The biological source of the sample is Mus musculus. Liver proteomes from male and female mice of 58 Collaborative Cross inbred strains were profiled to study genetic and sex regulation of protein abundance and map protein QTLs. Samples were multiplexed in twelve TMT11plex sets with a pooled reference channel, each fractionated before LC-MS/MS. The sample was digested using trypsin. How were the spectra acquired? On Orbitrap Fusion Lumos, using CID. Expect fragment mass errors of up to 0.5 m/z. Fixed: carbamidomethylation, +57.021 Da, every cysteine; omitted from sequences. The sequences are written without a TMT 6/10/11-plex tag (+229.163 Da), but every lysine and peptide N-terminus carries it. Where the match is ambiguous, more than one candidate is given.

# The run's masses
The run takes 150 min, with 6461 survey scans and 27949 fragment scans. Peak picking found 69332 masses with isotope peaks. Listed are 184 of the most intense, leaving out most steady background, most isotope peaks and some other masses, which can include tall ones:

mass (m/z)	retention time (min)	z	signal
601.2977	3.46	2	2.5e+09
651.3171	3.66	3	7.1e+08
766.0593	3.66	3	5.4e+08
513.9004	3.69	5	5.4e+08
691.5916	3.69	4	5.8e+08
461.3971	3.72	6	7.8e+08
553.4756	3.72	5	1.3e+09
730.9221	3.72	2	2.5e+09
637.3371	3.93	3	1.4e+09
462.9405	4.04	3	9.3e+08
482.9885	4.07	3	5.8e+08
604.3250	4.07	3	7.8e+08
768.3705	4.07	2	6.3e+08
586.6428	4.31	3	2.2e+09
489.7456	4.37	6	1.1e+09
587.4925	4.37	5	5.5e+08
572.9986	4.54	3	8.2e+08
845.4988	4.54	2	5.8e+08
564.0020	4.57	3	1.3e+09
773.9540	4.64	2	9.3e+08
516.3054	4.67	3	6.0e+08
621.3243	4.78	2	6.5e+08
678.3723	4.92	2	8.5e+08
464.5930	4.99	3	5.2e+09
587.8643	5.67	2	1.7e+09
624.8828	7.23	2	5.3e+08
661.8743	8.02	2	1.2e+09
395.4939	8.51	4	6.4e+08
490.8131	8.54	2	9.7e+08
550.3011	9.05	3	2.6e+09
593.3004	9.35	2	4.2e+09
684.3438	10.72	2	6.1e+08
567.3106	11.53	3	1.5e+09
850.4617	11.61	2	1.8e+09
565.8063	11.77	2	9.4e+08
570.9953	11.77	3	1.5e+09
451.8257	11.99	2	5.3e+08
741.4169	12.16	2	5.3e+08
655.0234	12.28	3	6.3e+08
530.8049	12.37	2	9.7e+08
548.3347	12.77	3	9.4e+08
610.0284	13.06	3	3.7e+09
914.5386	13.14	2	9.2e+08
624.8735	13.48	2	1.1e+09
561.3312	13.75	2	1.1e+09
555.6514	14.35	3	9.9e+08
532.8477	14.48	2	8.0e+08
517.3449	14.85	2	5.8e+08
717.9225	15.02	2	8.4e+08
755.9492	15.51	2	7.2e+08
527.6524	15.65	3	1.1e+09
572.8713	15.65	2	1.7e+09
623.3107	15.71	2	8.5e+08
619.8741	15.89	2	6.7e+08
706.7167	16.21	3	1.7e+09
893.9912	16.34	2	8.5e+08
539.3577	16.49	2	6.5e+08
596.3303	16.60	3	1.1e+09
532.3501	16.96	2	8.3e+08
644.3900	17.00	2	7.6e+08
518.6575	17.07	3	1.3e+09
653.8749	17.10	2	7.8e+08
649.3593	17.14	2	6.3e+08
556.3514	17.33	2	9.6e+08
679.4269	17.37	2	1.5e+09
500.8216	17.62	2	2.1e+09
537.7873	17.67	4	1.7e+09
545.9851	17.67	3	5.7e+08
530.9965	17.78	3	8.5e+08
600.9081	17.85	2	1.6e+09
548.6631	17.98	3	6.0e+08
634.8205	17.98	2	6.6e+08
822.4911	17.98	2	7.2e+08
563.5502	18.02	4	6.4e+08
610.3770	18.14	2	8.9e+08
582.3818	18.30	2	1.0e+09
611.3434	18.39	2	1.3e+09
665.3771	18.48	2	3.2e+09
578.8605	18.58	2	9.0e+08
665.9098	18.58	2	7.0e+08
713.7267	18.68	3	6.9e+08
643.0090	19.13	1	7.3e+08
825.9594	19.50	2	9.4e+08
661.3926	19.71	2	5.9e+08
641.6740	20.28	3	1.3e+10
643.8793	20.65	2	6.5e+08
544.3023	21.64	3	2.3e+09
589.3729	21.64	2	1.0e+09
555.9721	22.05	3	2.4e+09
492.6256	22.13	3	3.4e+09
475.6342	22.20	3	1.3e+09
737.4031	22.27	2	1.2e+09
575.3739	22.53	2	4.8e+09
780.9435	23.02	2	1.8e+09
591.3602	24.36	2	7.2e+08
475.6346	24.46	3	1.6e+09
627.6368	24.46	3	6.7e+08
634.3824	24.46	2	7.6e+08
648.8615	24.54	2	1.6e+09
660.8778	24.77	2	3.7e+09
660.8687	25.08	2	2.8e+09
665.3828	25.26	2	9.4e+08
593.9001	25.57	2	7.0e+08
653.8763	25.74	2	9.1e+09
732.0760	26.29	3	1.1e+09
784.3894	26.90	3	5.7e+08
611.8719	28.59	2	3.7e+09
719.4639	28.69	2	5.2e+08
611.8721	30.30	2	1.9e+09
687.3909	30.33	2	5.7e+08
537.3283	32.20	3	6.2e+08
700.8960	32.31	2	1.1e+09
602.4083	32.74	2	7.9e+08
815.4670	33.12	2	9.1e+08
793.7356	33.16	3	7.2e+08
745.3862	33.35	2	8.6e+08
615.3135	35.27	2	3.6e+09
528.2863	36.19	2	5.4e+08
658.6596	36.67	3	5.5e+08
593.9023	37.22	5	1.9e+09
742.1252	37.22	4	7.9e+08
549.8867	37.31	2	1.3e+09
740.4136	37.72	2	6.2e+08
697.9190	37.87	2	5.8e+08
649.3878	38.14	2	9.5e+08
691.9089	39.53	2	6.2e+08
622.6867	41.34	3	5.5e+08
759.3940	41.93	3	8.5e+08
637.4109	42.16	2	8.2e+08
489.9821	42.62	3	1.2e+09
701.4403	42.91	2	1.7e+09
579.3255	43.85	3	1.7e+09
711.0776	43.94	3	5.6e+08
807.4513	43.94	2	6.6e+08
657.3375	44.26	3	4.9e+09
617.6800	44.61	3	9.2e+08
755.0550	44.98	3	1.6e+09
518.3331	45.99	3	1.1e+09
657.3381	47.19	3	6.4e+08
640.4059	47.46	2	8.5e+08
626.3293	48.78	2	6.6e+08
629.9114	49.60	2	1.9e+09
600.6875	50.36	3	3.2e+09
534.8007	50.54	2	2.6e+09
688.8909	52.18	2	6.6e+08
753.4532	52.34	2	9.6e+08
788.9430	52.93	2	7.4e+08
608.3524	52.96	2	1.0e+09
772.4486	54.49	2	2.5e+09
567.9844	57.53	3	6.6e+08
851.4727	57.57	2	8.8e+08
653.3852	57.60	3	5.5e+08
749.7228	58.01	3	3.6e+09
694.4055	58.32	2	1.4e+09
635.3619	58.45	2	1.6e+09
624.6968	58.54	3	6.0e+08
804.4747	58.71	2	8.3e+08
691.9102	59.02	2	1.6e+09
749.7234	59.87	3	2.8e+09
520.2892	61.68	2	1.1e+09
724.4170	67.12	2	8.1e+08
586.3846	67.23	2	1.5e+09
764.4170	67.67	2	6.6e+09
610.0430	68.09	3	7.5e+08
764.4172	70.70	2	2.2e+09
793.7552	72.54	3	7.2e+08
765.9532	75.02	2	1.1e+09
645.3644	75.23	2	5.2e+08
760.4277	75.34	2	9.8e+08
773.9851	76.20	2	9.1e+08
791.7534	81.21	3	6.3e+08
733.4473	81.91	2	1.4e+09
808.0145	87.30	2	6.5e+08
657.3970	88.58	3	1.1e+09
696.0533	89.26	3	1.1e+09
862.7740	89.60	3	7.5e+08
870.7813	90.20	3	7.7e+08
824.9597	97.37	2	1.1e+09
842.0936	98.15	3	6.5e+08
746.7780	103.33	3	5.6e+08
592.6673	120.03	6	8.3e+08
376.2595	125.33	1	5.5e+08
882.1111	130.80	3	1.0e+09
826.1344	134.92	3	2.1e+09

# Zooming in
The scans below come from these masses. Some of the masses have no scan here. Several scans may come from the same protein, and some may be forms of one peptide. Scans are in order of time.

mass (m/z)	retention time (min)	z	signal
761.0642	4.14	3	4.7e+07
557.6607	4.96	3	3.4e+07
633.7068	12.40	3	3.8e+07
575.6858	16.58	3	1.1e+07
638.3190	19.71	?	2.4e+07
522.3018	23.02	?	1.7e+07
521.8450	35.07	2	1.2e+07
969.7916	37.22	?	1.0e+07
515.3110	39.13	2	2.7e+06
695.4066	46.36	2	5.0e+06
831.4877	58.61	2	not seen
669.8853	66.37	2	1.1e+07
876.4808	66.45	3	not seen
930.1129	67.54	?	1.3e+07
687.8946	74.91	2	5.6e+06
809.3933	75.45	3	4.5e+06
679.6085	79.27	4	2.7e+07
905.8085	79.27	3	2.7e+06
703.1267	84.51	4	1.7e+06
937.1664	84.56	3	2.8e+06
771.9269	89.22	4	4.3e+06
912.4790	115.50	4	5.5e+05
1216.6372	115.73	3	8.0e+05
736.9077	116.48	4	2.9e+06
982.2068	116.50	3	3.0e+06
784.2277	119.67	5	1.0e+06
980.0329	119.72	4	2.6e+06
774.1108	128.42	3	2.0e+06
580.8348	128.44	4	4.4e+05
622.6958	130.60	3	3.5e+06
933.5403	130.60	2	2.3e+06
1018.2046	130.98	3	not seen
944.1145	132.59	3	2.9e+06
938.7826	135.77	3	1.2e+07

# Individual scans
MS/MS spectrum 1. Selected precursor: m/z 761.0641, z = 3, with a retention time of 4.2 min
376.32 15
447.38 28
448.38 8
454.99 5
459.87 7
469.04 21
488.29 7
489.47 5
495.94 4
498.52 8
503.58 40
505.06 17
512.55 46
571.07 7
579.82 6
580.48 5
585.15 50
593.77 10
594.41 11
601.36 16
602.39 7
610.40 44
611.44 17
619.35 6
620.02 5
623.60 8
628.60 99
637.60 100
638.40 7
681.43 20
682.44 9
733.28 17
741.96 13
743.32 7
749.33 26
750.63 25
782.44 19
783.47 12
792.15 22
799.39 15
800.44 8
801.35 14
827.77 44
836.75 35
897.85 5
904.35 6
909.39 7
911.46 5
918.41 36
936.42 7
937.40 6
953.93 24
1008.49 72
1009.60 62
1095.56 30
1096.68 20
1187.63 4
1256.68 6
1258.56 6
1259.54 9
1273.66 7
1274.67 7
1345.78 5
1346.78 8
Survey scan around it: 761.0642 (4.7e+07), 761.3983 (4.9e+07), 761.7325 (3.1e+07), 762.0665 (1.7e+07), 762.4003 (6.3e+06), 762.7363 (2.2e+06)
Labelled peaks: 376.32 -> y1+ +K, 447.38 -> y2+ +A, 610.40 -> y3+ +Y, 681.43 -> y4+ +A, 782.44 -> y5+ +T, 911.46 -> y6+ +E, 1008.49 -> y7+ +P, 505.06 -> y7++, 1095.56 -> y8+ +S, 1258.56 -> y9+ +Y, 1345.78 -> y10+ +S, 741.96 -> y11++ +H, 488.29 -> b2+ +EE, 601.36 -> b3+ +I, 799.39 -> b5+ +PT, 936.42 -> b6+ +H, 469.04 -> b6++, 512.55 -> b7++ +S, 593.77 -> b8++ +Y, 1273.66 -> b9+ +S, 637.60 -> b9++, 750.63 -> b11++ +PE, 801.35 -> b12++ +T, 836.75 -> b13++ +A, 918.41 -> b14++ +Y, 953.93 -> b15++ +A, 628.60 -> b9-H2O++, 792.15 -> b12-H2O++ or y12++, 448.38 -> y2+ iso1, 602.39 -> b3+ iso1, 611.44 -> y3+ iso1, 682.44 -> y4+ iso1, 783.47 -> y5+ iso1, 800.44 -> b5+ iso1, 1096.68 -> y8+ iso1, 1274.67 -> b9+ iso1
Call: EEIPTHSYSPETAYAK - 99%
Source protein: Transmembrane protein 135 (Tmem135, Q9CYV5)

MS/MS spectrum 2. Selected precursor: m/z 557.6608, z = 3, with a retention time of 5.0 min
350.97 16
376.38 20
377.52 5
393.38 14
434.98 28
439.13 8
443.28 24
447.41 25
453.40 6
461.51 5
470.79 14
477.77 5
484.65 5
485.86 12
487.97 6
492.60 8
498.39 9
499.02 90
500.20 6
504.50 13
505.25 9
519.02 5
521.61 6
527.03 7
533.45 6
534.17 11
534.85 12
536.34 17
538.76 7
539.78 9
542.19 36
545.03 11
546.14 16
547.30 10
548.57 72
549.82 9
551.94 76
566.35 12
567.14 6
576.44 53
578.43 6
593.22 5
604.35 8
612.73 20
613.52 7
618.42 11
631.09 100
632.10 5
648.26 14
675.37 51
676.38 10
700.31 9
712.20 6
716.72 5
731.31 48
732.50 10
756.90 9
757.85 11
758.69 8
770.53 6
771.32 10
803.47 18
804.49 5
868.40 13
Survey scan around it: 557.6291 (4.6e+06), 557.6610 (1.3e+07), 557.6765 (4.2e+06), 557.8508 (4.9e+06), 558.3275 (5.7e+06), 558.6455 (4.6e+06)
Labelled peaks: 376.38 -> y1+ +K, 447.41 -> y2+ +A, 576.44 -> y3+ +E, 675.37 -> y4+ +V, 803.47 -> y5+ +Q, 470.79 -> y6++ +H, 618.42 -> b4+, 731.31 -> b5+ +I, 868.40 -> b6+ +H, 434.98 -> b6++, 499.02 -> b7++ +Q, 548.57 -> b8++ +V, 612.73 -> b9++ +E, 648.26 -> b10++ +A, 551.94 -> prec-H2O+++, 377.52 -> y1+ iso1, 676.38 -> y4+ iso1, 732.50 -> b5+ iso1, 804.49 -> y5+ iso1
Call: TGMVIHQVEAK - 99%
Source protein: Spindlin-1 (Spin1, Q61142)

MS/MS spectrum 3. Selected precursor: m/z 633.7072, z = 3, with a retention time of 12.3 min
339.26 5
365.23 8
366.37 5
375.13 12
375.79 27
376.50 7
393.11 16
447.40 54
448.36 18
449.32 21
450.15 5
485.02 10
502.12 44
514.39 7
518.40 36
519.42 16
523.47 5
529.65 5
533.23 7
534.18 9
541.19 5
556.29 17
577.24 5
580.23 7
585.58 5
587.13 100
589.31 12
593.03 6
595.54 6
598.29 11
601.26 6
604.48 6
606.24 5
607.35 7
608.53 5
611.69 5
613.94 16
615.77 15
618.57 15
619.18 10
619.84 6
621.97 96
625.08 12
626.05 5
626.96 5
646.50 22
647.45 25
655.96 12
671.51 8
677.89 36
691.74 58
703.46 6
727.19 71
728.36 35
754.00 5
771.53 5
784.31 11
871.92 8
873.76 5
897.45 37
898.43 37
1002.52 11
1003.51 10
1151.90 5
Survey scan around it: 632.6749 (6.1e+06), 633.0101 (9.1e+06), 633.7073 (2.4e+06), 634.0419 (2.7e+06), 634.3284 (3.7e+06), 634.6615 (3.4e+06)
Labelled peaks: 447.40 -> y2+ +KA, 518.40 -> y3+ +A, 589.31 -> y4+ +A, 646.50 -> y5+ +G, 1002.52 -> y9+, 502.12 -> y9++, 771.53 -> y14++, 671.51 -> b5+, 784.31 -> b6+ +I, 897.45 -> b7+ +I, 449.32 -> b7++, 655.96 -> b12++, 691.74 -> b13++ +A, 727.19 -> b14++ +A, 618.57 -> b11-H2O++, 448.36 -> y2+ iso1, 519.42 -> y3+ iso1
Call: GAAQNIIPASTGAAKA - 99%
Source protein: Glyceraldehyde-3-phosphate dehydrogenase (Gapdh, P16858)

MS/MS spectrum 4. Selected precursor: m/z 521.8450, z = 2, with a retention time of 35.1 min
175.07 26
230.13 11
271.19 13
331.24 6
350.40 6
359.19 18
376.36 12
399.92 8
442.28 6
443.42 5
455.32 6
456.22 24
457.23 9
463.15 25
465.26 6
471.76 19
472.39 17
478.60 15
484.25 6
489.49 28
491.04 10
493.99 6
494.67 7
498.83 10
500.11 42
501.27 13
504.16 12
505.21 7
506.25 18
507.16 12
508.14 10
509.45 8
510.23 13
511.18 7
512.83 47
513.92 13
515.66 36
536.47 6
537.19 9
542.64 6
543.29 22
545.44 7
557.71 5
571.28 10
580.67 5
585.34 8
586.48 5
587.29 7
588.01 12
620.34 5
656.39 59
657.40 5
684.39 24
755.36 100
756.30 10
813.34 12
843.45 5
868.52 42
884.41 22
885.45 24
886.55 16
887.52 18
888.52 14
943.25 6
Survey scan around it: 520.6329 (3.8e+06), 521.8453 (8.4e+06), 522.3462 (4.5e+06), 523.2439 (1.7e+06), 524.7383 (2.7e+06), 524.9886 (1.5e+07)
Labelled peaks: 175.07 -> y1+ +R, 571.28 -> y5+, 684.39 -> y6+ +L, 359.19 -> b1+ +E, 472.39 -> b2+ +L, 543.29 -> b3+ +A, 656.39 -> b4+ +L, 755.36 -> b5+ +V, 868.52 -> b6+ +I, 271.19 -> y2-NH3+, 331.24 -> a1+, 512.83 -> prec-H2O++, 657.40 -> b4+ iso1, 756.30 -> b5+ iso1
Call: ELALVIR - 99%
Source protein: Tyrosine-protein phosphatase non-receptor type 3 (Ptpn3, A2ALK8)

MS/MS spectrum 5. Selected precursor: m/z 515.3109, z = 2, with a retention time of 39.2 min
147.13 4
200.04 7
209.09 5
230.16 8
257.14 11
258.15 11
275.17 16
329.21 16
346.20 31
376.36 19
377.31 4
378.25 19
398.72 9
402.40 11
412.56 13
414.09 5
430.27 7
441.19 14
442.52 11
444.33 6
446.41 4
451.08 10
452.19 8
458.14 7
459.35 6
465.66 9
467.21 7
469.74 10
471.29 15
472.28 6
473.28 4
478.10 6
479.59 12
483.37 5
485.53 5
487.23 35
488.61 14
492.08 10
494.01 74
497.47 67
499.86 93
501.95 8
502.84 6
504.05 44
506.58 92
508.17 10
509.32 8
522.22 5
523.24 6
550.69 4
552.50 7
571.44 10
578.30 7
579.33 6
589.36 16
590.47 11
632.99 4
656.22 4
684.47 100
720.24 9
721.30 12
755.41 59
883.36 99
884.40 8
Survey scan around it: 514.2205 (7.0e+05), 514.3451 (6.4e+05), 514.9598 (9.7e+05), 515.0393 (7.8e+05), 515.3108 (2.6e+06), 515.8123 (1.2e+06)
Labelled peaks: -
Call: unknown

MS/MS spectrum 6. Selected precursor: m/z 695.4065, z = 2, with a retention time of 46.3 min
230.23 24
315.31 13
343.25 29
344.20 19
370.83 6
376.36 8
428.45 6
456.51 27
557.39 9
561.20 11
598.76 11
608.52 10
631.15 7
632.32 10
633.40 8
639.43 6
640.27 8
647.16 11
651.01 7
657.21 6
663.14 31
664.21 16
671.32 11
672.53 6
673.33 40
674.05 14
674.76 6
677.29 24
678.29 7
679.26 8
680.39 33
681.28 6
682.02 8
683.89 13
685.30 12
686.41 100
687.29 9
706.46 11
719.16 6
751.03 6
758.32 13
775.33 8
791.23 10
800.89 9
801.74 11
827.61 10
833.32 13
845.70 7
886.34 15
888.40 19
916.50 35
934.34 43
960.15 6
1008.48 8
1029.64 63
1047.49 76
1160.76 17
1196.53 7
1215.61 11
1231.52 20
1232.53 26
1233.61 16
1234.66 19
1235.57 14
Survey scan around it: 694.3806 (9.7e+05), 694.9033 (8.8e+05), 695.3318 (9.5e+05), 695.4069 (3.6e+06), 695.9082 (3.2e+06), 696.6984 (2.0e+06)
Labelled peaks: 632.32 -> y5+, 719.16 -> y6+ +S, 833.32 -> y7+ +N, 934.34 -> y8+ +T, 1047.49 -> y9+ +L, 343.25 -> b1+ +L, 456.51 -> b2+ +L, 557.39 -> b3+ +T, 671.32 -> b4+ +N, 758.32 -> b5+ +S, 916.50 -> b7+ +SA, 1029.64 -> b8+ +L, 1215.61 -> b9+ +W, 315.31 -> a1+, 428.45 -> a2+, 686.41 -> prec-H2O++
Call: LLTNSSALWR - 99%
Source protein: Threonine--tRNA ligase, mitochondrial (Tars2, Q3UQ84)

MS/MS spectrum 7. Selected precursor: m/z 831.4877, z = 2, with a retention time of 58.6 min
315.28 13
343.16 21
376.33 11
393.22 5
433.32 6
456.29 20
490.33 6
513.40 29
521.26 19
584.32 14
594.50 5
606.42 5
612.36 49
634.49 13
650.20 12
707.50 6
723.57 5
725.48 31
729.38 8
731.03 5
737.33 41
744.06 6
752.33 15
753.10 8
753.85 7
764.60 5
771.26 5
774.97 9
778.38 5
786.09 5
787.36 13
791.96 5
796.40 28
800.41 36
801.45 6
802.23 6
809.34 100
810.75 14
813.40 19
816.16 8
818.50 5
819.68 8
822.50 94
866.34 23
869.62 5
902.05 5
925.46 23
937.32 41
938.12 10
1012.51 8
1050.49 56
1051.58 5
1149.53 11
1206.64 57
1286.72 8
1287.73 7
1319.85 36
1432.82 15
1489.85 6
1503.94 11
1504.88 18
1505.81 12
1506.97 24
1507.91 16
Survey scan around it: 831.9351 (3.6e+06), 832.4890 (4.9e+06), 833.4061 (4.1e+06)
Labelled peaks: 376.33 -> y1+ +K, 433.32 -> y2+ +G, 490.33 -> y3+ +G, 650.20 -> y4+ +C, 737.33 -> y5+ +S, 866.34 -> y6+ +E, 937.32 -> y7+ +A, 1050.49 -> y8+ +L, 1149.53 -> y9+ +V, 1206.64 -> y10+ +G, 1319.85 -> y11+ +L, 343.16 -> b1+ +L, 456.29 -> b2+ +L, 513.40 -> b3+ +G, 612.36 -> b4+ +V, 725.48 -> b5+ +L, 796.40 -> b6+ +A, 925.46 -> b7+ +E, 1012.51 -> b8+ +S, 1286.72 -> b11+ +CGG, 594.50 -> b4-H2O+, 707.50 -> b5-H2O+, 778.38 -> b6-H2O+, 315.28 -> a1+, 584.32 -> a4+, 822.50 -> prec-H2O++, 1051.58 -> y8+ iso1, 1287.73 -> b11+ iso1
Call: LLGVLAESCGGK - 99%
Source protein: Threonine--tRNA ligase, mitochondrial (Tars2, Q3UQ84)

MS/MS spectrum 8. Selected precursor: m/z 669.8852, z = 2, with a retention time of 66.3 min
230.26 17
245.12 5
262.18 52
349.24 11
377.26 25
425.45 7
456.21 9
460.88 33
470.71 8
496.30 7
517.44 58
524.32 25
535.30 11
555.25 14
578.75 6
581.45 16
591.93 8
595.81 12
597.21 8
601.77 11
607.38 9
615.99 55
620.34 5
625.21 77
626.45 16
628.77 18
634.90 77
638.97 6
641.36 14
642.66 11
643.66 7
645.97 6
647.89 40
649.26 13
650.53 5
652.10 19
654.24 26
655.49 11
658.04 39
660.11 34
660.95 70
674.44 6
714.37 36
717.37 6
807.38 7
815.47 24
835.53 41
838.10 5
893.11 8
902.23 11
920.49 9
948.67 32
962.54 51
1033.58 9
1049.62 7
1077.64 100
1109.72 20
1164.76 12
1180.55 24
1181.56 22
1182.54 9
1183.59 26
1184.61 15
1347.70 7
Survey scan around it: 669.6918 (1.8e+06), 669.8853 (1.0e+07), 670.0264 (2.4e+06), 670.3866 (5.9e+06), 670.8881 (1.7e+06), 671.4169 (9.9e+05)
Labelled peaks: 262.18 -> y2+ +SR, 714.37 -> y6+, 815.47 -> y7+ +T, 962.54 -> y8+ +F, 377.26 -> b1+ +F, 524.32 -> b2+ +F, 625.21 -> b3+ +T, 835.53 -> b5+ +PI, 948.67 -> b6+ +L, 1077.64 -> b7+ +E, 1164.76 -> b8+ +S, 245.12 -> y2-NH3+, 607.38 -> b3-H2O+, 349.24 -> a1+, 496.30 -> a2+, 1049.62 -> a7+, 660.95 -> prec-H2O++
Call: FFTPILESR - 99%
Source protein: Ammonium transporter Rh type B (Rhbg, Q8BUX5)

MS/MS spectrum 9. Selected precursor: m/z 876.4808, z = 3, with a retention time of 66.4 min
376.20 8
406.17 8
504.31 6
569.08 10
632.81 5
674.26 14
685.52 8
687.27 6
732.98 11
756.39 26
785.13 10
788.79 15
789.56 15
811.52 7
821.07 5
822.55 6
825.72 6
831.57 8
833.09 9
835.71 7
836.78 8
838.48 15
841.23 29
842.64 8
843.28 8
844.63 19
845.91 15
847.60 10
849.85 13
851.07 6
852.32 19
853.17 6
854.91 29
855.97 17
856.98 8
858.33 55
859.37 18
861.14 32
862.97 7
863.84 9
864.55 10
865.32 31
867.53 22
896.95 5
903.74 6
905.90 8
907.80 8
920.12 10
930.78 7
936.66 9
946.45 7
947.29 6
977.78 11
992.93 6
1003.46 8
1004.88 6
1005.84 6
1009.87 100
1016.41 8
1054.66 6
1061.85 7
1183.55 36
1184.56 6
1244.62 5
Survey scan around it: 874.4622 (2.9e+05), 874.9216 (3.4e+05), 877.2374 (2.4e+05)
Labelled peaks: 376.20 -> y1+ +K, 504.31 -> y2+ +Q, 674.26 -> y4+ +GL, 946.45 -> y7+ +SGQ, 936.66 -> y16++, 685.52 -> b5+, 756.39 -> b6+ +A, 1183.55 -> b11+, 977.78 -> b18++, 632.81 -> b12-H2O++, 841.23 -> b15++ or y6-H2O+, 1184.56 -> b11+ iso1
Call: VDGALAPGEGSVVNWSGQGLQK - 90%
Source protein: Centrosomal protein of 97 kDa (Cep97, Q9CZ62)

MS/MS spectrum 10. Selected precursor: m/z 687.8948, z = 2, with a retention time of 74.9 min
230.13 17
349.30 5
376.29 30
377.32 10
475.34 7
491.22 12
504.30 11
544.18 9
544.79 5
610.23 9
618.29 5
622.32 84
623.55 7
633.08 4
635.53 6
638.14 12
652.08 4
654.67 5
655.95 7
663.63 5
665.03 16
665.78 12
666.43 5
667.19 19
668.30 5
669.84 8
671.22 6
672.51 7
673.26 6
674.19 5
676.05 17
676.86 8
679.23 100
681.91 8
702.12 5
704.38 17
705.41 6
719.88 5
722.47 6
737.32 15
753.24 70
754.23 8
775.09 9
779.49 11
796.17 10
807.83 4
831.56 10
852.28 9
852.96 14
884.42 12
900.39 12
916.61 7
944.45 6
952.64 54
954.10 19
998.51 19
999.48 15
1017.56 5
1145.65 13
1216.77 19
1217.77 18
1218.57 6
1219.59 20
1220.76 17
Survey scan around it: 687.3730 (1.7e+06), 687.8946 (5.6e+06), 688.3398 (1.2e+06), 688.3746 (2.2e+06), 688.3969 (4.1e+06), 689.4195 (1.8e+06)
Labelled peaks: 376.29 -> y1+ +K, 475.34 -> y2+ +V, 622.32 -> y3+ +F, 737.32 -> y4+ +D, 884.42 -> y5+ +F, 998.51 -> y6+ +N, 491.22 -> b2+ +FN, 638.14 -> b3+ +F, 753.24 -> b4+ +D, 900.39 -> b5+ +F, 999.48 -> b6+ +V, 349.30 -> a1+, 610.23 -> a3+, 679.23 -> prec-H2O++, 754.23 -> b4+ iso1
Call: FNFDFVK - 99%
Source protein: Ubiquitin carboxyl-terminal hydrolase 40 (Usp40, Q8BWR4)

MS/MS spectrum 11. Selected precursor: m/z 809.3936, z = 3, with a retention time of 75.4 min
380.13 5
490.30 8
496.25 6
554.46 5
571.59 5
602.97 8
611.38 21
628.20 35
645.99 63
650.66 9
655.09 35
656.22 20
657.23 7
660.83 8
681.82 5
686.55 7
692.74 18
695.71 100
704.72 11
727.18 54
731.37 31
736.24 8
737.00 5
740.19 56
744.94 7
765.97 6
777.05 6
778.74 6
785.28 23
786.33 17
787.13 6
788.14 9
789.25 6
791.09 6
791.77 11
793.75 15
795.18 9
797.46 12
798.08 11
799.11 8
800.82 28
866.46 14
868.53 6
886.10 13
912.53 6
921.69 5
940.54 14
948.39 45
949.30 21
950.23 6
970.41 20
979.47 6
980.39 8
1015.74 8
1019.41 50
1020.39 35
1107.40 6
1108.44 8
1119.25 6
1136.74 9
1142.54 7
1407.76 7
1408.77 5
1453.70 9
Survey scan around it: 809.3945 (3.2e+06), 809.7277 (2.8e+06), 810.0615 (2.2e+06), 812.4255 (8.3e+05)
Labelled peaks: 496.25 -> y4+, 785.28 -> y6+ +EC, 948.39 -> y7+ +Y, 1019.41 -> y8+ +A, 866.46 -> b5+, 979.47 -> b6+ +L, 490.30 -> b6++, 1107.40 -> b7+ +Q, 611.38 -> b8++ +N, 655.09 -> b9++ +S, 1407.76 -> b10+ +V, 704.72 -> b10++, 740.19 -> b11++ +A, 886.10 -> b13++ +YE, 1015.74 -> b15++ +CV, 380.13 -> y3-NH3+, 645.99 -> b9-H2O++, 949.30 -> y7+ iso1, 1020.39 -> y8+ iso1, 1408.77 -> b10+ iso1
Call: YWASELQNSVAYECVQLH - 90%
Source protein: Long-chain specific acyl-CoA dehydrogenase, mitochondrial (Acadl, P51174)

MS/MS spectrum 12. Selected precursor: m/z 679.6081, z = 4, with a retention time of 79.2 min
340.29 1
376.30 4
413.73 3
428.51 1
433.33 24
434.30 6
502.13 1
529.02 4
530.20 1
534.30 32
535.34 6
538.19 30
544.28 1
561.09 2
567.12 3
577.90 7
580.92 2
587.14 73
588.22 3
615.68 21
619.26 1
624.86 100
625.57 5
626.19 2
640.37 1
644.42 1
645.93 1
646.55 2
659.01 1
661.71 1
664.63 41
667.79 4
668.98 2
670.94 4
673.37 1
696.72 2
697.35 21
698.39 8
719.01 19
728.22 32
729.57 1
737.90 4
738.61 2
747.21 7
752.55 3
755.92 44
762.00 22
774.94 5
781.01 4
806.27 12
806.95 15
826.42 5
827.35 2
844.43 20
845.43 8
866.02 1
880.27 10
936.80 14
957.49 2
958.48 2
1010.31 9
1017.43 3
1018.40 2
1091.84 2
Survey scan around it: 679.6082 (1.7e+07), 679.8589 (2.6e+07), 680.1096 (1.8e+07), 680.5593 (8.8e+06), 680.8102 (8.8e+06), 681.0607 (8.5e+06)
Labelled peaks: 376.30 -> y1+ +K, 433.33 -> y2+ +G, 534.30 -> y3+ +T, 697.35 -> y4+ +Y, 844.43 -> y5+ +F, 957.49 -> y6+ +L, 567.12 -> y12+++, 1017.43 -> b7+, 615.68 -> b9++ +GR, 664.63 -> b10++ +P, 737.90 -> b11++ +F, 806.27 -> b12++ +H, 880.27 -> b13++ +F, 587.14 -> b13+++, 936.80 -> b14++ +L, 624.86 -> b14+++, 1010.31 -> b15++ +F, 728.22 -> b16+++ +Y, 762.00 -> b17+++ +T, 826.42 -> y5-H2O+, 538.19 -> b12+++ or b8++, 434.30 -> y2+ iso1, 535.34 -> y3+ iso1, 827.35 -> y5-H2O+ iso1, 845.43 -> y5+ iso1, 958.48 -> y6+ iso1, 1018.40 -> b7+ iso1
Call: ATQWGEDGRPFHFLFYTGK - 99%
Source protein: Small ribosomal subunit protein uS9m (Mrps9, Q9D7N3)

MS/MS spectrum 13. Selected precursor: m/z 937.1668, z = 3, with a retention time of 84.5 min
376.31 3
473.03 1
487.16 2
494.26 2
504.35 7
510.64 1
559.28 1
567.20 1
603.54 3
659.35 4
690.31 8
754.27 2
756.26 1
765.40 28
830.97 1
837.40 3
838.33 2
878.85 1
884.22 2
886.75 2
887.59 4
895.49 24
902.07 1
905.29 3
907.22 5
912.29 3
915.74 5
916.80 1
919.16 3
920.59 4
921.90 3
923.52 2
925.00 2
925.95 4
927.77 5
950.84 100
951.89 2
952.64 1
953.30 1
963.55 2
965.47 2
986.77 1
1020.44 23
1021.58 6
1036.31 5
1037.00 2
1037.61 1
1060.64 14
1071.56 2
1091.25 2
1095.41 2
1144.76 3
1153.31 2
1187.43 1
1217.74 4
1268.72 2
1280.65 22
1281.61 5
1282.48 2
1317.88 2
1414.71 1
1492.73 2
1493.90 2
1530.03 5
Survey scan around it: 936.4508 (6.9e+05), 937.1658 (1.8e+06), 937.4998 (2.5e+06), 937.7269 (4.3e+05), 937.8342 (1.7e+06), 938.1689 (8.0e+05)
Labelled peaks: 376.31 -> y1+ +K, 504.35 -> y2+ +Q, 603.54 -> y3+ +V, 690.31 -> y4+ +S, 837.40 -> y5+ +F, 659.35 -> y10++, 1530.03 -> y12+ +PD, 765.40 -> y12++, 895.49 -> y14++ +PY, 1020.44 -> b7+, 1280.65 -> b9+ +PY, 1492.73 -> b11+ +PD, 887.59 -> b14++ +PAI, 1060.64 -> b17++ +AQF, 1217.74 -> b20++ +SVQ, 1144.76 -> b19-H2O++, 838.33 -> y5+ iso1, 1021.58 -> b7+ iso1, 1281.61 -> b9+ iso1, 1493.90 -> b11+ iso1
Call: YSSPQDLPYPDPAIAQFSVQK - 99%
Source protein: Heat shock 70 kDa protein 4 (Hspa4, Q61316)

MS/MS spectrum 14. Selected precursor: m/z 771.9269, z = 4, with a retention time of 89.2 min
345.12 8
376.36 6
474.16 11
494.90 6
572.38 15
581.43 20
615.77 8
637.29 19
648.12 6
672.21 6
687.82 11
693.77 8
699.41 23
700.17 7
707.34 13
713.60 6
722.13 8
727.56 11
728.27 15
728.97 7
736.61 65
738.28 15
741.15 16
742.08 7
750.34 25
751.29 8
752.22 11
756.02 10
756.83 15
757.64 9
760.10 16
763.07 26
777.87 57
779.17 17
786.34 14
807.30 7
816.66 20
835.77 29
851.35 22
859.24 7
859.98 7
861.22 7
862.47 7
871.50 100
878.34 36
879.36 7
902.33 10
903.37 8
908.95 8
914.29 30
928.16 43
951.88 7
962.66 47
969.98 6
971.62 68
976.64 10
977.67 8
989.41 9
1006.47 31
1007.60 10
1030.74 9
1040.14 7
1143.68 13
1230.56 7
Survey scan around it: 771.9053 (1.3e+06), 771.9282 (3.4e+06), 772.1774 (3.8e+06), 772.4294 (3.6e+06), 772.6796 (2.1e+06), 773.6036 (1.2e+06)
Labelled peaks: 345.12 -> y3+ +IGR, 637.29 -> y5+ +YE, 750.34 -> y6+ +L, 878.34 -> y7+ +Q, 1006.47 -> y8+ +Q, 1230.56 -> y10+ +SH, 615.77 -> y10++, 672.21 -> y11++ +I, 962.66 -> y17++, 908.95 -> y24+++, 738.28 -> b4+, 851.35 -> b5+ +L, 581.43 -> b8++ +PGR, 722.13 -> b11++ +PIA, 786.34 -> b12++ +E, 835.77 -> b13++ +V, 871.50 -> b14++ +A, 928.16 -> b15++ +I, 971.62 -> b16++ +S, 1040.14 -> b17++ +H, 736.61 -> b18+++ +Q, 779.17 -> b19+++ +Q, 989.41 -> y8-NH3+, 862.47 -> b14-H2O++, 474.16 -> y4+ or b2+, 777.87 -> b12-H2O++ or b12-NH3++, 914.29 -> y16++ or b22+++, 751.29 -> y6+ iso1, 879.36 -> y7+ iso1, 1007.60 -> y8+ iso1
Call: MLTYLPGRPIAEVAISHQQLYEIGR - 99%
Source protein: Hydroxylysine kinase (Hykk, Q5U5V2)

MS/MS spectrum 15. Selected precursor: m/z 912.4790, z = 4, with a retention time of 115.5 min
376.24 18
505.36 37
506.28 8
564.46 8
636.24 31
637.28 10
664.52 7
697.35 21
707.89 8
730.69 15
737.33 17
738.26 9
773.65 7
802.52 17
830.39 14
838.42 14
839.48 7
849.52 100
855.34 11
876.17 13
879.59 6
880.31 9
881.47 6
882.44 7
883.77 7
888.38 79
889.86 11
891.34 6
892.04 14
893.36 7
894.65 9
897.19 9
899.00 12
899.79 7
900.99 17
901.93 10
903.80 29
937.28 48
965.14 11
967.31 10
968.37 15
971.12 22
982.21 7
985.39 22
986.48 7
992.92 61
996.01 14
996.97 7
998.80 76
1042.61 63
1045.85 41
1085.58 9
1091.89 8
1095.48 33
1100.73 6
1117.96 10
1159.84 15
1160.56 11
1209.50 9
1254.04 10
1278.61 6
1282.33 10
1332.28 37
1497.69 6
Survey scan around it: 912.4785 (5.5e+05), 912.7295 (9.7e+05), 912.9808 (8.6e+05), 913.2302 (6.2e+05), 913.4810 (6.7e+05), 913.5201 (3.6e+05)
Labelled peaks: 376.24 -> y1+ +K, 505.36 -> y2+ +E, 636.24 -> y3+ +M, 737.33 -> y4+ +T, 838.42 -> y5+ +T, 985.39 -> y6+ +F, 564.46 -> b6++, 996.01 -> b14++, 1045.85 -> b15++ +V, 1095.48 -> b16++ +V, 1159.84 -> b17++ +E, 1254.04 -> b19++ +ST, 1282.33 -> b20++ +G, 968.37 -> y6-NH3+, 506.28 -> y2+ iso1, 637.28 -> y3+ iso1, 738.26 -> y4+ iso1, 839.48 -> y5+ iso1, 986.48 -> y6+ iso1
Call: DPTNIKWGEAGAEYVVESTGVFTTMEK - 99%
Source protein: Glyceraldehyde-3-phosphate dehydrogenase (Gapdh, P16858)

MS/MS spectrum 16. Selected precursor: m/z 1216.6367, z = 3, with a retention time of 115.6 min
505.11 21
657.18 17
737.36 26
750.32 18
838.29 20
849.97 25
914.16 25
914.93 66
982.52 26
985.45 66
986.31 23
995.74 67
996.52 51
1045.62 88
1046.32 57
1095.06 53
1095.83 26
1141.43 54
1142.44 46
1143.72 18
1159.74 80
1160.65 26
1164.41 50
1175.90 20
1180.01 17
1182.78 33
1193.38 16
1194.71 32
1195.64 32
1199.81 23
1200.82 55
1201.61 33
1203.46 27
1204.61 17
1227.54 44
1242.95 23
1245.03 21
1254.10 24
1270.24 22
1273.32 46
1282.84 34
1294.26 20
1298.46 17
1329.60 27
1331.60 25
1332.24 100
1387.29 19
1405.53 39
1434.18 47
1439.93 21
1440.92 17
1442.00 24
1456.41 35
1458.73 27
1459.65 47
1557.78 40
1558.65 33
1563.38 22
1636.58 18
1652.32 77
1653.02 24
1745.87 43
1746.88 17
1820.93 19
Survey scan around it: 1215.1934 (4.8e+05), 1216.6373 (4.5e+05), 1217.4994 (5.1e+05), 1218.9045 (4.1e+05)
Labelled peaks: 505.11 -> y2+ +EK, 737.36 -> y4+ +TM, 838.29 -> y5+ +T, 985.45 -> y6+ +F, 1141.43 -> y8+ +GV, 1329.60 -> y10+ +ST, 1458.73 -> y11+ +E, 1557.78 -> y12+ +V, 1652.32 -> y26++, 657.18 -> b4+, 750.32 -> b9++, 849.97 -> b12++ +AGA, 914.93 -> b13++ +E, 995.74 -> b14++ +Y, 1045.62 -> b15++ +V, 1095.06 -> b16++ +V, 1159.74 -> b17++ +E, 1203.46 -> b18++ +S, 1254.10 -> b19++ +T, 1331.60 -> b21++ +GV, 1405.53 -> b22++ +F, 1636.58 -> b26++, 1273.32 -> b20-H2O++, 986.31 -> y6+ iso1, 1142.44 -> y8+ iso1, 1558.65 -> y12+ iso1
Call: DPTNIKWGEAGAEYVVESTGVFTTMEK with an M+1 precursor - 95%
Source protein: Glyceraldehyde-3-phosphate dehydrogenase (Gapdh, P16858)

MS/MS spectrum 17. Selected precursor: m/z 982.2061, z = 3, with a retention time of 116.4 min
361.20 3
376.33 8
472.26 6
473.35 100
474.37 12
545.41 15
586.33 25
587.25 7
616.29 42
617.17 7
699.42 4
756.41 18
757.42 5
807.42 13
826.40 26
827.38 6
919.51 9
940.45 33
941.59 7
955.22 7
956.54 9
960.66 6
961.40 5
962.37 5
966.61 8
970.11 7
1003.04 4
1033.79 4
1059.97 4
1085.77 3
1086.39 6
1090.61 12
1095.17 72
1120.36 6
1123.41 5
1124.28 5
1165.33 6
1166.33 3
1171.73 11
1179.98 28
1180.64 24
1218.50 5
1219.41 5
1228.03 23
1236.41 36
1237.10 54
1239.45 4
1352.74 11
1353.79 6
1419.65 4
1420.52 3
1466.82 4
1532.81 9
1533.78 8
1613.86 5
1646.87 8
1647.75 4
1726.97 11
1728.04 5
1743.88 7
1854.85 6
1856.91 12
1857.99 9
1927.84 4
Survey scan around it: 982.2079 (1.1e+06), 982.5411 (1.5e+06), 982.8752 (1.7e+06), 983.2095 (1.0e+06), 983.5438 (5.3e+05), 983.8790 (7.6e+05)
Labelled peaks: 376.33 -> y1+ +K, 473.35 -> y2+ +P, 586.33 -> y3+ +L, 699.42 -> y4+ +L, 756.41 -> y5+ +G, 919.51 -> y6+ +Y, 1033.79 -> y7+ +N, 1090.61 -> y8+ +G, 1218.50 -> y9+ +Q, 1003.04 -> y16++, 1059.97 -> y17++ +N, 1165.33 -> y19++ +PI, 1236.41 -> y21++ +AA, 361.20 -> b1+ +M, 545.41 -> b3+ +LA, 616.29 -> b4+ +A, 826.40 -> b6+ +PI, 940.45 -> b7+ +N, 1239.45 -> b10+ +PSD, 1352.74 -> b11+ +I, 1466.82 -> b12+ +N, 1613.86 -> b13+ +M[+15.9949], 807.42 -> b13++, 1726.97 -> b14+ +I, 1854.85 -> b15+ +Q, 956.54 -> b16++ +G, 1095.17 -> b18++ +NY, 1123.41 -> b19++ +G, 1179.98 -> b20++ +L, 1237.10 -> b21++ +L, 587.25 -> y3+ iso1, 617.17 -> b4+ iso1, 757.42 -> y5+ iso1, 827.38 -> b6+ iso1, 941.59 -> b7+ iso1, 1219.41 -> y9+ iso1, 1353.79 -> b11+ iso1, 1728.04 -> b14+ iso1
Call: MLAAPINPSDINM[+15.9949]IQGNYGLLPK - 99%
Source protein: Enoyl-[acyl-carrier-protein] reductase, mitochondrial (Mecr, Q9DCS3)

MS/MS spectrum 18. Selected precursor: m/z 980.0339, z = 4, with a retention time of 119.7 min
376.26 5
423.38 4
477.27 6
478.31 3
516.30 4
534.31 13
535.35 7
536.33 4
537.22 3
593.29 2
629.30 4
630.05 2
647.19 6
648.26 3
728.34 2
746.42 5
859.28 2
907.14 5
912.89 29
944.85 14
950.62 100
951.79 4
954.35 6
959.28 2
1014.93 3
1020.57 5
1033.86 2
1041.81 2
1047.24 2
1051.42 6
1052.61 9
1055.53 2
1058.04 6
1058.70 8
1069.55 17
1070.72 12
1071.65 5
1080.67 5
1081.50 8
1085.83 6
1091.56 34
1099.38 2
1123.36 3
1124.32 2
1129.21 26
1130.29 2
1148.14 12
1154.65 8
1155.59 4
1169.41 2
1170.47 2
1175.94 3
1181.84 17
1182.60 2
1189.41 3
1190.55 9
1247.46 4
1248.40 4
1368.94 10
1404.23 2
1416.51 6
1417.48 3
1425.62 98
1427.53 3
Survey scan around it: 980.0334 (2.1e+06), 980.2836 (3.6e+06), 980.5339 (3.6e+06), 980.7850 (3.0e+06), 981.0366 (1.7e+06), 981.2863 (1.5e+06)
Labelled peaks: 376.26 -> y1+ +K, 477.27 -> y2+ +T, 534.31 -> y3+ +G, 647.19 -> y4+ +I, 746.42 -> y5+ +V, 1069.55 -> y8+ +PLL, 1081.50 -> b9+, 1080.67 -> b18++, 1189.41 -> b20++ +FA, 516.30 -> y3-H2O+, 629.30 -> y4-H2O+, 1052.61 -> y8-NH3+, 1129.21 -> y29-H2O+++ or y29-NH3+++, 1070.72 -> y8+ iso1
Call: DAVPTGVLVTNGDYDREQFADNQIPLLVIGTK - 90%
Source protein: Rab-like protein 3 (Rabl3, Q9D4V7)

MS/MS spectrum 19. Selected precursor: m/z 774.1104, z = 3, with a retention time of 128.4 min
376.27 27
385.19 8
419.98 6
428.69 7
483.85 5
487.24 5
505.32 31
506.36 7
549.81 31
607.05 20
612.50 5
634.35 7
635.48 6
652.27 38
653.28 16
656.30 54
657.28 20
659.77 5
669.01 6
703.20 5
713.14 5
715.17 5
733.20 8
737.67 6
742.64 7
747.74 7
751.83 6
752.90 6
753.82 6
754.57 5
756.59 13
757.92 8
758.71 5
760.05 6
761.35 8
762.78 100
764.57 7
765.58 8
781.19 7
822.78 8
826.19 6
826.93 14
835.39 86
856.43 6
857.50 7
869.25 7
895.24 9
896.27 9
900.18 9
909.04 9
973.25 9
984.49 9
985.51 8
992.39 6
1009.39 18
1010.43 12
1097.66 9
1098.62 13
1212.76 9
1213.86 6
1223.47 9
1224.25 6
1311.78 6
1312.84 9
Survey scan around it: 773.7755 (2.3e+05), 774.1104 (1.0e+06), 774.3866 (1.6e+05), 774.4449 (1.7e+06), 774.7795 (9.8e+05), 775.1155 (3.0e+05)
Labelled peaks: 376.27 -> y1+ +K, 505.32 -> y2+ +E, 652.27 -> y3+ +F, 781.19 -> y4+ +E, 895.24 -> y5+ +N, 1009.39 -> y6+ +N, 1223.47 -> y8+ +DV, 612.50 -> y8++, 669.01 -> y9++ +I, 733.20 -> y10++ +Q, 385.19 -> b5++, 856.43 -> b6+ +S, 984.49 -> b7+ +Q, 1097.66 -> b8+ +I, 549.81 -> b8++, 1212.76 -> b9+ +D, 607.05 -> b9++, 1311.78 -> b10+ +V, 835.39 -> b13++ +NNE, 973.25 -> b15++ +FE, 487.24 -> y2-H2O+, 634.35 -> y3-H2O+, 992.39 -> y6-NH3+, 761.35 -> b12-H2O++, 656.30 -> b4+ or b10++, 506.36 -> y2+ iso1, 653.28 -> y3+ iso1, 1010.43 -> y6+ iso1, 1213.86 -> b9+ iso1
Call: VLTLLSQIDVNNEFEK - 99%
Source protein: MKIAA0225 protein (Nup205, Q6ZQG1)

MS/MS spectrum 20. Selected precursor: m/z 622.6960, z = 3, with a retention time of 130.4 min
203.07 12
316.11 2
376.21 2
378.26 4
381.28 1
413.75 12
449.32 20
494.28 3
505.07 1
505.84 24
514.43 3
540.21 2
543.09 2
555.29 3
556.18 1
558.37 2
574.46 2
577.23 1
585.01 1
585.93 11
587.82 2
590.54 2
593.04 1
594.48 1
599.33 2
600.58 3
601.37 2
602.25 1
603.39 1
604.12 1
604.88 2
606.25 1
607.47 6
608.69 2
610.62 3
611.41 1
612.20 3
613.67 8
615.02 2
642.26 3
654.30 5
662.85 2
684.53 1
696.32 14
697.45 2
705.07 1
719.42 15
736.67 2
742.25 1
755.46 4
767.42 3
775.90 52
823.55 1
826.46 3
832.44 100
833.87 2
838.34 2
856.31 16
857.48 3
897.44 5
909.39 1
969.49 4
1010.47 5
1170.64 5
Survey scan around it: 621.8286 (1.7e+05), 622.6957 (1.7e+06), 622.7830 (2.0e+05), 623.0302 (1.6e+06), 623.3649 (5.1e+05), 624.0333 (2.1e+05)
Labelled peaks: 203.07 -> y2+ +PS, 316.11 -> y3+ +L, 696.32 -> y7+, 856.31 -> y8+ +C, 969.49 -> y9+ +L, 642.26 -> b5+, 755.46 -> b6+ +I, 826.46 -> b7+ +A, 413.75 -> b7++, 897.44 -> b8+ +A, 449.32 -> b8++, 1010.47 -> b9+ +L, 505.84 -> b9++, 1170.64 -> b10+ +C, 585.93 -> b10++, 662.85 -> b12++ +PG, 719.42 -> b13++ +L, 775.90 -> b14++ +L, 832.44 -> b15++ +L, 697.45 -> y7+ iso1, 857.48 -> y8+ iso1
Call: LGNAGIAALCPGLLLPS - 90%
Source protein: Ribonuclease inhibitor (Rnh1, Q91VI7)

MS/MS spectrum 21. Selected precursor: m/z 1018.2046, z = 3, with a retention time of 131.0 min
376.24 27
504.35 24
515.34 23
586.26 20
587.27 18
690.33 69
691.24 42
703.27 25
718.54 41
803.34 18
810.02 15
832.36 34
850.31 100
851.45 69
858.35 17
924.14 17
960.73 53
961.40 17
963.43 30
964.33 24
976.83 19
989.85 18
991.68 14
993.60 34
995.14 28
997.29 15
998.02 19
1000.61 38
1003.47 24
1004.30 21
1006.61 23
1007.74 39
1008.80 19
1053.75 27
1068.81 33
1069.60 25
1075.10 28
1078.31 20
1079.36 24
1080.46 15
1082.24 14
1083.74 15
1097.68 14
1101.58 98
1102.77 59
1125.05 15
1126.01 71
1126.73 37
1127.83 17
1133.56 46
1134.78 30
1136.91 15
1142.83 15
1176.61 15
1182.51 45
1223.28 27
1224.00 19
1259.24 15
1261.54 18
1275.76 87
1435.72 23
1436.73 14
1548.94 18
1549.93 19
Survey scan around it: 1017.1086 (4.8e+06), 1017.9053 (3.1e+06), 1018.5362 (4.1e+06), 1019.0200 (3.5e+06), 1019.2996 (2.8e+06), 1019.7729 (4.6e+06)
Labelled peaks: 376.24 -> y1+ +K, 504.35 -> y2+ +Q, 690.33 -> y3+ +W, 803.34 -> y4+ +L, 963.43 -> y5+ +C, 1133.56 -> y7+ +LG, 1261.54 -> y8+ +Q, 1053.75 -> y16++, 515.34 -> b3+ +SVV, 703.27 -> b5+ +ST, 1435.72 -> b12+, 718.54 -> b12++, 832.36 -> b14++ +LD, 960.73 -> b16++ +QQ, 1126.01 -> b19++ +LGC, 1182.51 -> b20++ +L, 1003.47 -> y6-NH3+, 1436.73 -> b12+ iso1
Call: SVVSTFPMGSNVLDQQLGCLWQK - 99%
Source protein: WD repeat-containing protein 1 (Wdr1, O88342)

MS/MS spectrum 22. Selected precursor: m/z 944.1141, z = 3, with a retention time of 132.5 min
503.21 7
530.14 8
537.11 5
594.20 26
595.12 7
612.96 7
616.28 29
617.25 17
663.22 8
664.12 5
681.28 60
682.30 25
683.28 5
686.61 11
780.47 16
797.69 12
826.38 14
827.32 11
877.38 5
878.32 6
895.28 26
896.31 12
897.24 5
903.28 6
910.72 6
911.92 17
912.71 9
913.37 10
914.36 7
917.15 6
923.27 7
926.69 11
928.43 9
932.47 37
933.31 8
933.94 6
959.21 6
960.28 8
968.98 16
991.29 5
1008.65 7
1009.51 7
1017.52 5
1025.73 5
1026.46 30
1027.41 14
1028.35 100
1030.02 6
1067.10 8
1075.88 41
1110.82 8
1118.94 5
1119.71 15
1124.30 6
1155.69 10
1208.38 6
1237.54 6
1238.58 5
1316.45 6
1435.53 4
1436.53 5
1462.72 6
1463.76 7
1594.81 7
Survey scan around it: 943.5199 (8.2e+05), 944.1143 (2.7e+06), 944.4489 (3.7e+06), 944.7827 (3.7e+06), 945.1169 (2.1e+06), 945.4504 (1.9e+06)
Labelled peaks: 537.11 -> y4+, 594.20 -> y5+ +G, 681.28 -> y6+ +S, 780.47 -> y7+ +V, 895.28 -> y8+ +D, 1237.54 -> y11+ +NDI, 503.21 -> b3+ +ASD, 616.28 -> b4+ +L, 826.38 -> b6+ +PL, 913.37 -> b7+ +S, 1462.72 -> b11+, 797.69 -> b12++ +M, 911.92 -> b14++ +ND, 1075.88 -> b17++ +IDV, 1118.94 -> b18++ +S, 663.22 -> y6-H2O+, 877.38 -> y8-H2O+, 878.32 -> y8-NH3+, 991.29 -> y9-NH3+, 1026.46 -> b8+ or b16++, 1155.69 -> b9+ or y20-H2O++, 595.12 -> y5+ iso1, 682.30 -> y6+ iso1, 896.31 -> y8+ iso1, 914.36 -> b7+ iso1, 1238.58 -> y11+ iso1
Call: ASDLPLSIECFMNDIDVSGTM[+15.9949]NR - 99%
Source protein: Heat shock 70 kDa protein 4 (Hspa4, Q61316)

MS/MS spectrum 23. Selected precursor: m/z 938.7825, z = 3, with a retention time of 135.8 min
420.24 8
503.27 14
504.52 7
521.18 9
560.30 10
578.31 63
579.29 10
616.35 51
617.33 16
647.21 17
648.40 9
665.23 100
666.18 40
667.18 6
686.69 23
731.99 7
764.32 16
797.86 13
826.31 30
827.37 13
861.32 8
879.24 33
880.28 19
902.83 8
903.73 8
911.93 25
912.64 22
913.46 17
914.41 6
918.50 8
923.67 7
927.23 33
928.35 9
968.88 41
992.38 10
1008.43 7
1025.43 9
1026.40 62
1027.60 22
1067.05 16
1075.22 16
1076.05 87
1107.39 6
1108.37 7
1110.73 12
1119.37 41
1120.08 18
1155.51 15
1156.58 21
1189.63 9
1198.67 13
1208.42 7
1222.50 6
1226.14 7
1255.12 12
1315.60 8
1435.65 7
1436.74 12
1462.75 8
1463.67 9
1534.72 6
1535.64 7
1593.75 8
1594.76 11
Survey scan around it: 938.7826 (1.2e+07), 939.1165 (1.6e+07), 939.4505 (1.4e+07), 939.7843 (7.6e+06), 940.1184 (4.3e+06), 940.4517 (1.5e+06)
Relative to scan 22, the neutral mass is about 15.99 Da lighter. The peaks in common include that scan's b3+, b4+, b6+, b11+, b12++, b14++ and b18++. Moved by the same mass: that scan's y4+ to 521.18, y5+ to 578.31, y6+ to 665.23, y7+ to 764.32, y8+ to 879.24.
Labelled peaks: 420.24 -> y3+ +MNR, 521.18 -> y4+ +T, 578.31 -> y5+ +G, 665.23 -> y6+ +S, 764.32 -> y7+ +V, 879.24 -> y8+ +D, 992.38 -> y9+ +I, 1107.39 -> y10+ +D, 1156.58 -> y20++, 503.27 -> b3+ +ASD, 616.35 -> b4+ +L, 826.31 -> b6+ +PL, 1155.51 -> b9+ +SIE, 1315.60 -> b10+ +C, 1462.75 -> b11+ +F, 731.99 -> b11++, 1593.75 -> b12+ +M, 797.86 -> b12++, 911.93 -> b14++ +ND, 968.88 -> b15++ +I, 1119.37 -> b18++ +DVS, 560.30 -> y5-H2O+, 647.21 -> y6-H2O+, 861.32 -> y8-H2O+, 1008.43 -> b8-H2O+, 902.83 -> b14-H2O++, 1026.40 -> b8+ or b16++, 579.29 -> y5+ iso1, 617.33 -> b4+ iso1, 648.40 -> y6-H2O+ iso1, 666.18 -> y6+ iso1, 827.37 -> b6+ iso1, 880.28 -> y8+ iso1
Call: ASDLPLSIECFMNDIDVSGTMNR - 99%
Source protein: Heat shock 70 kDa protein 4 (Hspa4, Q61316)

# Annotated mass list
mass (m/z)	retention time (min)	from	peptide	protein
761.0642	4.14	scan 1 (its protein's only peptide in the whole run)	EEIPTHSYSPETAYAK	Tmem135 (rests on one peptide)
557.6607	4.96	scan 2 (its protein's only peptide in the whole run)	TGMVIHQVEAK	Spin1 (rests on one peptide)
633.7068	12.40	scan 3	GAAQNIIPASTGAAKA	Gapdh
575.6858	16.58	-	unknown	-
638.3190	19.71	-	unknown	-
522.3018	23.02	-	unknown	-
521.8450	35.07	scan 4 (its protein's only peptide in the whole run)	ELALVIR	Ptpn3 (rests on one peptide)
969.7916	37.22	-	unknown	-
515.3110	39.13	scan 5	unknown	-
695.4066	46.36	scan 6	LLTNSSALWR	Tars2
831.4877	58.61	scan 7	LLGVLAESCGGK	Tars2
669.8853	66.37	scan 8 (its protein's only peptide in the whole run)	FFTPILESR	Rhbg (rests on one peptide)
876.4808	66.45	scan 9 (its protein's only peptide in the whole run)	VDGALAPGEGSVVNWSGQGLQK	Cep97 (rests on one peptide)
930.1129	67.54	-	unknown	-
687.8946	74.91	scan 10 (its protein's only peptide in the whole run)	FNFDFVK	Usp40 (rests on one peptide)
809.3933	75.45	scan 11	YWASELQNSVAYECVQLH	Acadl
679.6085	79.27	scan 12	ATQWGEDGRPFHFLFYTGK	Mrps9
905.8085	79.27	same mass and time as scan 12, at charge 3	ATQWGEDGRPFHFLFYTGK	Mrps9
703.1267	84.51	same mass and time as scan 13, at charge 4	YSSPQDLPYPDPAIAQFSVQK	Hspa4
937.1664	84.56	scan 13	YSSPQDLPYPDPAIAQFSVQK	Hspa4
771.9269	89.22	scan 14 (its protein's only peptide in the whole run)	MLTYLPGRPIAEVAISHQQLYEIGR	Hykk (rests on one peptide)
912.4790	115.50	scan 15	DPTNIKWGEAGAEYVVESTGVFTTMEK	Gapdh
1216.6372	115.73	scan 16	DPTNIKWGEAGAEYVVESTGVFTTMEK with an M+1 precursor	Gapdh
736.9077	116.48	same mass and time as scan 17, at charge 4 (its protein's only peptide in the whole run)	MLAAPINPSDINM[+15.9949]IQGNYGLLPK	Mecr (rests on one peptide)
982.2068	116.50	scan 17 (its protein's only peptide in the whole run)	MLAAPINPSDINM[+15.9949]IQGNYGLLPK	Mecr (rests on one peptide)
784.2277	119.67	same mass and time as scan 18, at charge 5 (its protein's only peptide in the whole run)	DAVPTGVLVTNGDYDREQFADNQIPLLVIGTK	Rabl3 (rests on one peptide)
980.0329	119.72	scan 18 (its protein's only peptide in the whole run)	DAVPTGVLVTNGDYDREQFADNQIPLLVIGTK	Rabl3 (rests on one peptide)
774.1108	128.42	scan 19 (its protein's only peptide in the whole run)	VLTLLSQIDVNNEFEK	Nup205 (rests on one peptide)
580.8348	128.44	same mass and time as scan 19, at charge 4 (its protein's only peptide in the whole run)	VLTLLSQIDVNNEFEK	Nup205 (rests on one peptide)
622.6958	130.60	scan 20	LGNAGIAALCPGLLLPS	Rnh1
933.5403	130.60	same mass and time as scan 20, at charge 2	LGNAGIAALCPGLLLPS	Rnh1
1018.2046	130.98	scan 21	SVVSTFPMGSNVLDQQLGCLWQK	Wdr1
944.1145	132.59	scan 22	ASDLPLSIECFMNDIDVSGTM[+15.9949]NR	Hspa4
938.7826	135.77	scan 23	ASDLPLSIECFMNDIDVSGTMNR	Hspa4

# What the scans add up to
- Scans 3, 15 and 16: 2 peptides of Glyceraldehyde-3-phosphate dehydrogenase (Gapdh, P16858). These scans cover residues 79-105 and 199-214 of its 333 residues.
- Scans 6 and 7: 2 peptides of Threonine--tRNA ligase, mitochondrial (Tars2, Q3UQ84). These scans cover residues 261-270 and 600-611 of its 723 residues.
- Scans 13, 22 and 23: 2 peptides of Heat shock 70 kDa protein 4 (Hspa4, Q61316). These scans cover residues 281-303 and 446-466 of its 841 residues.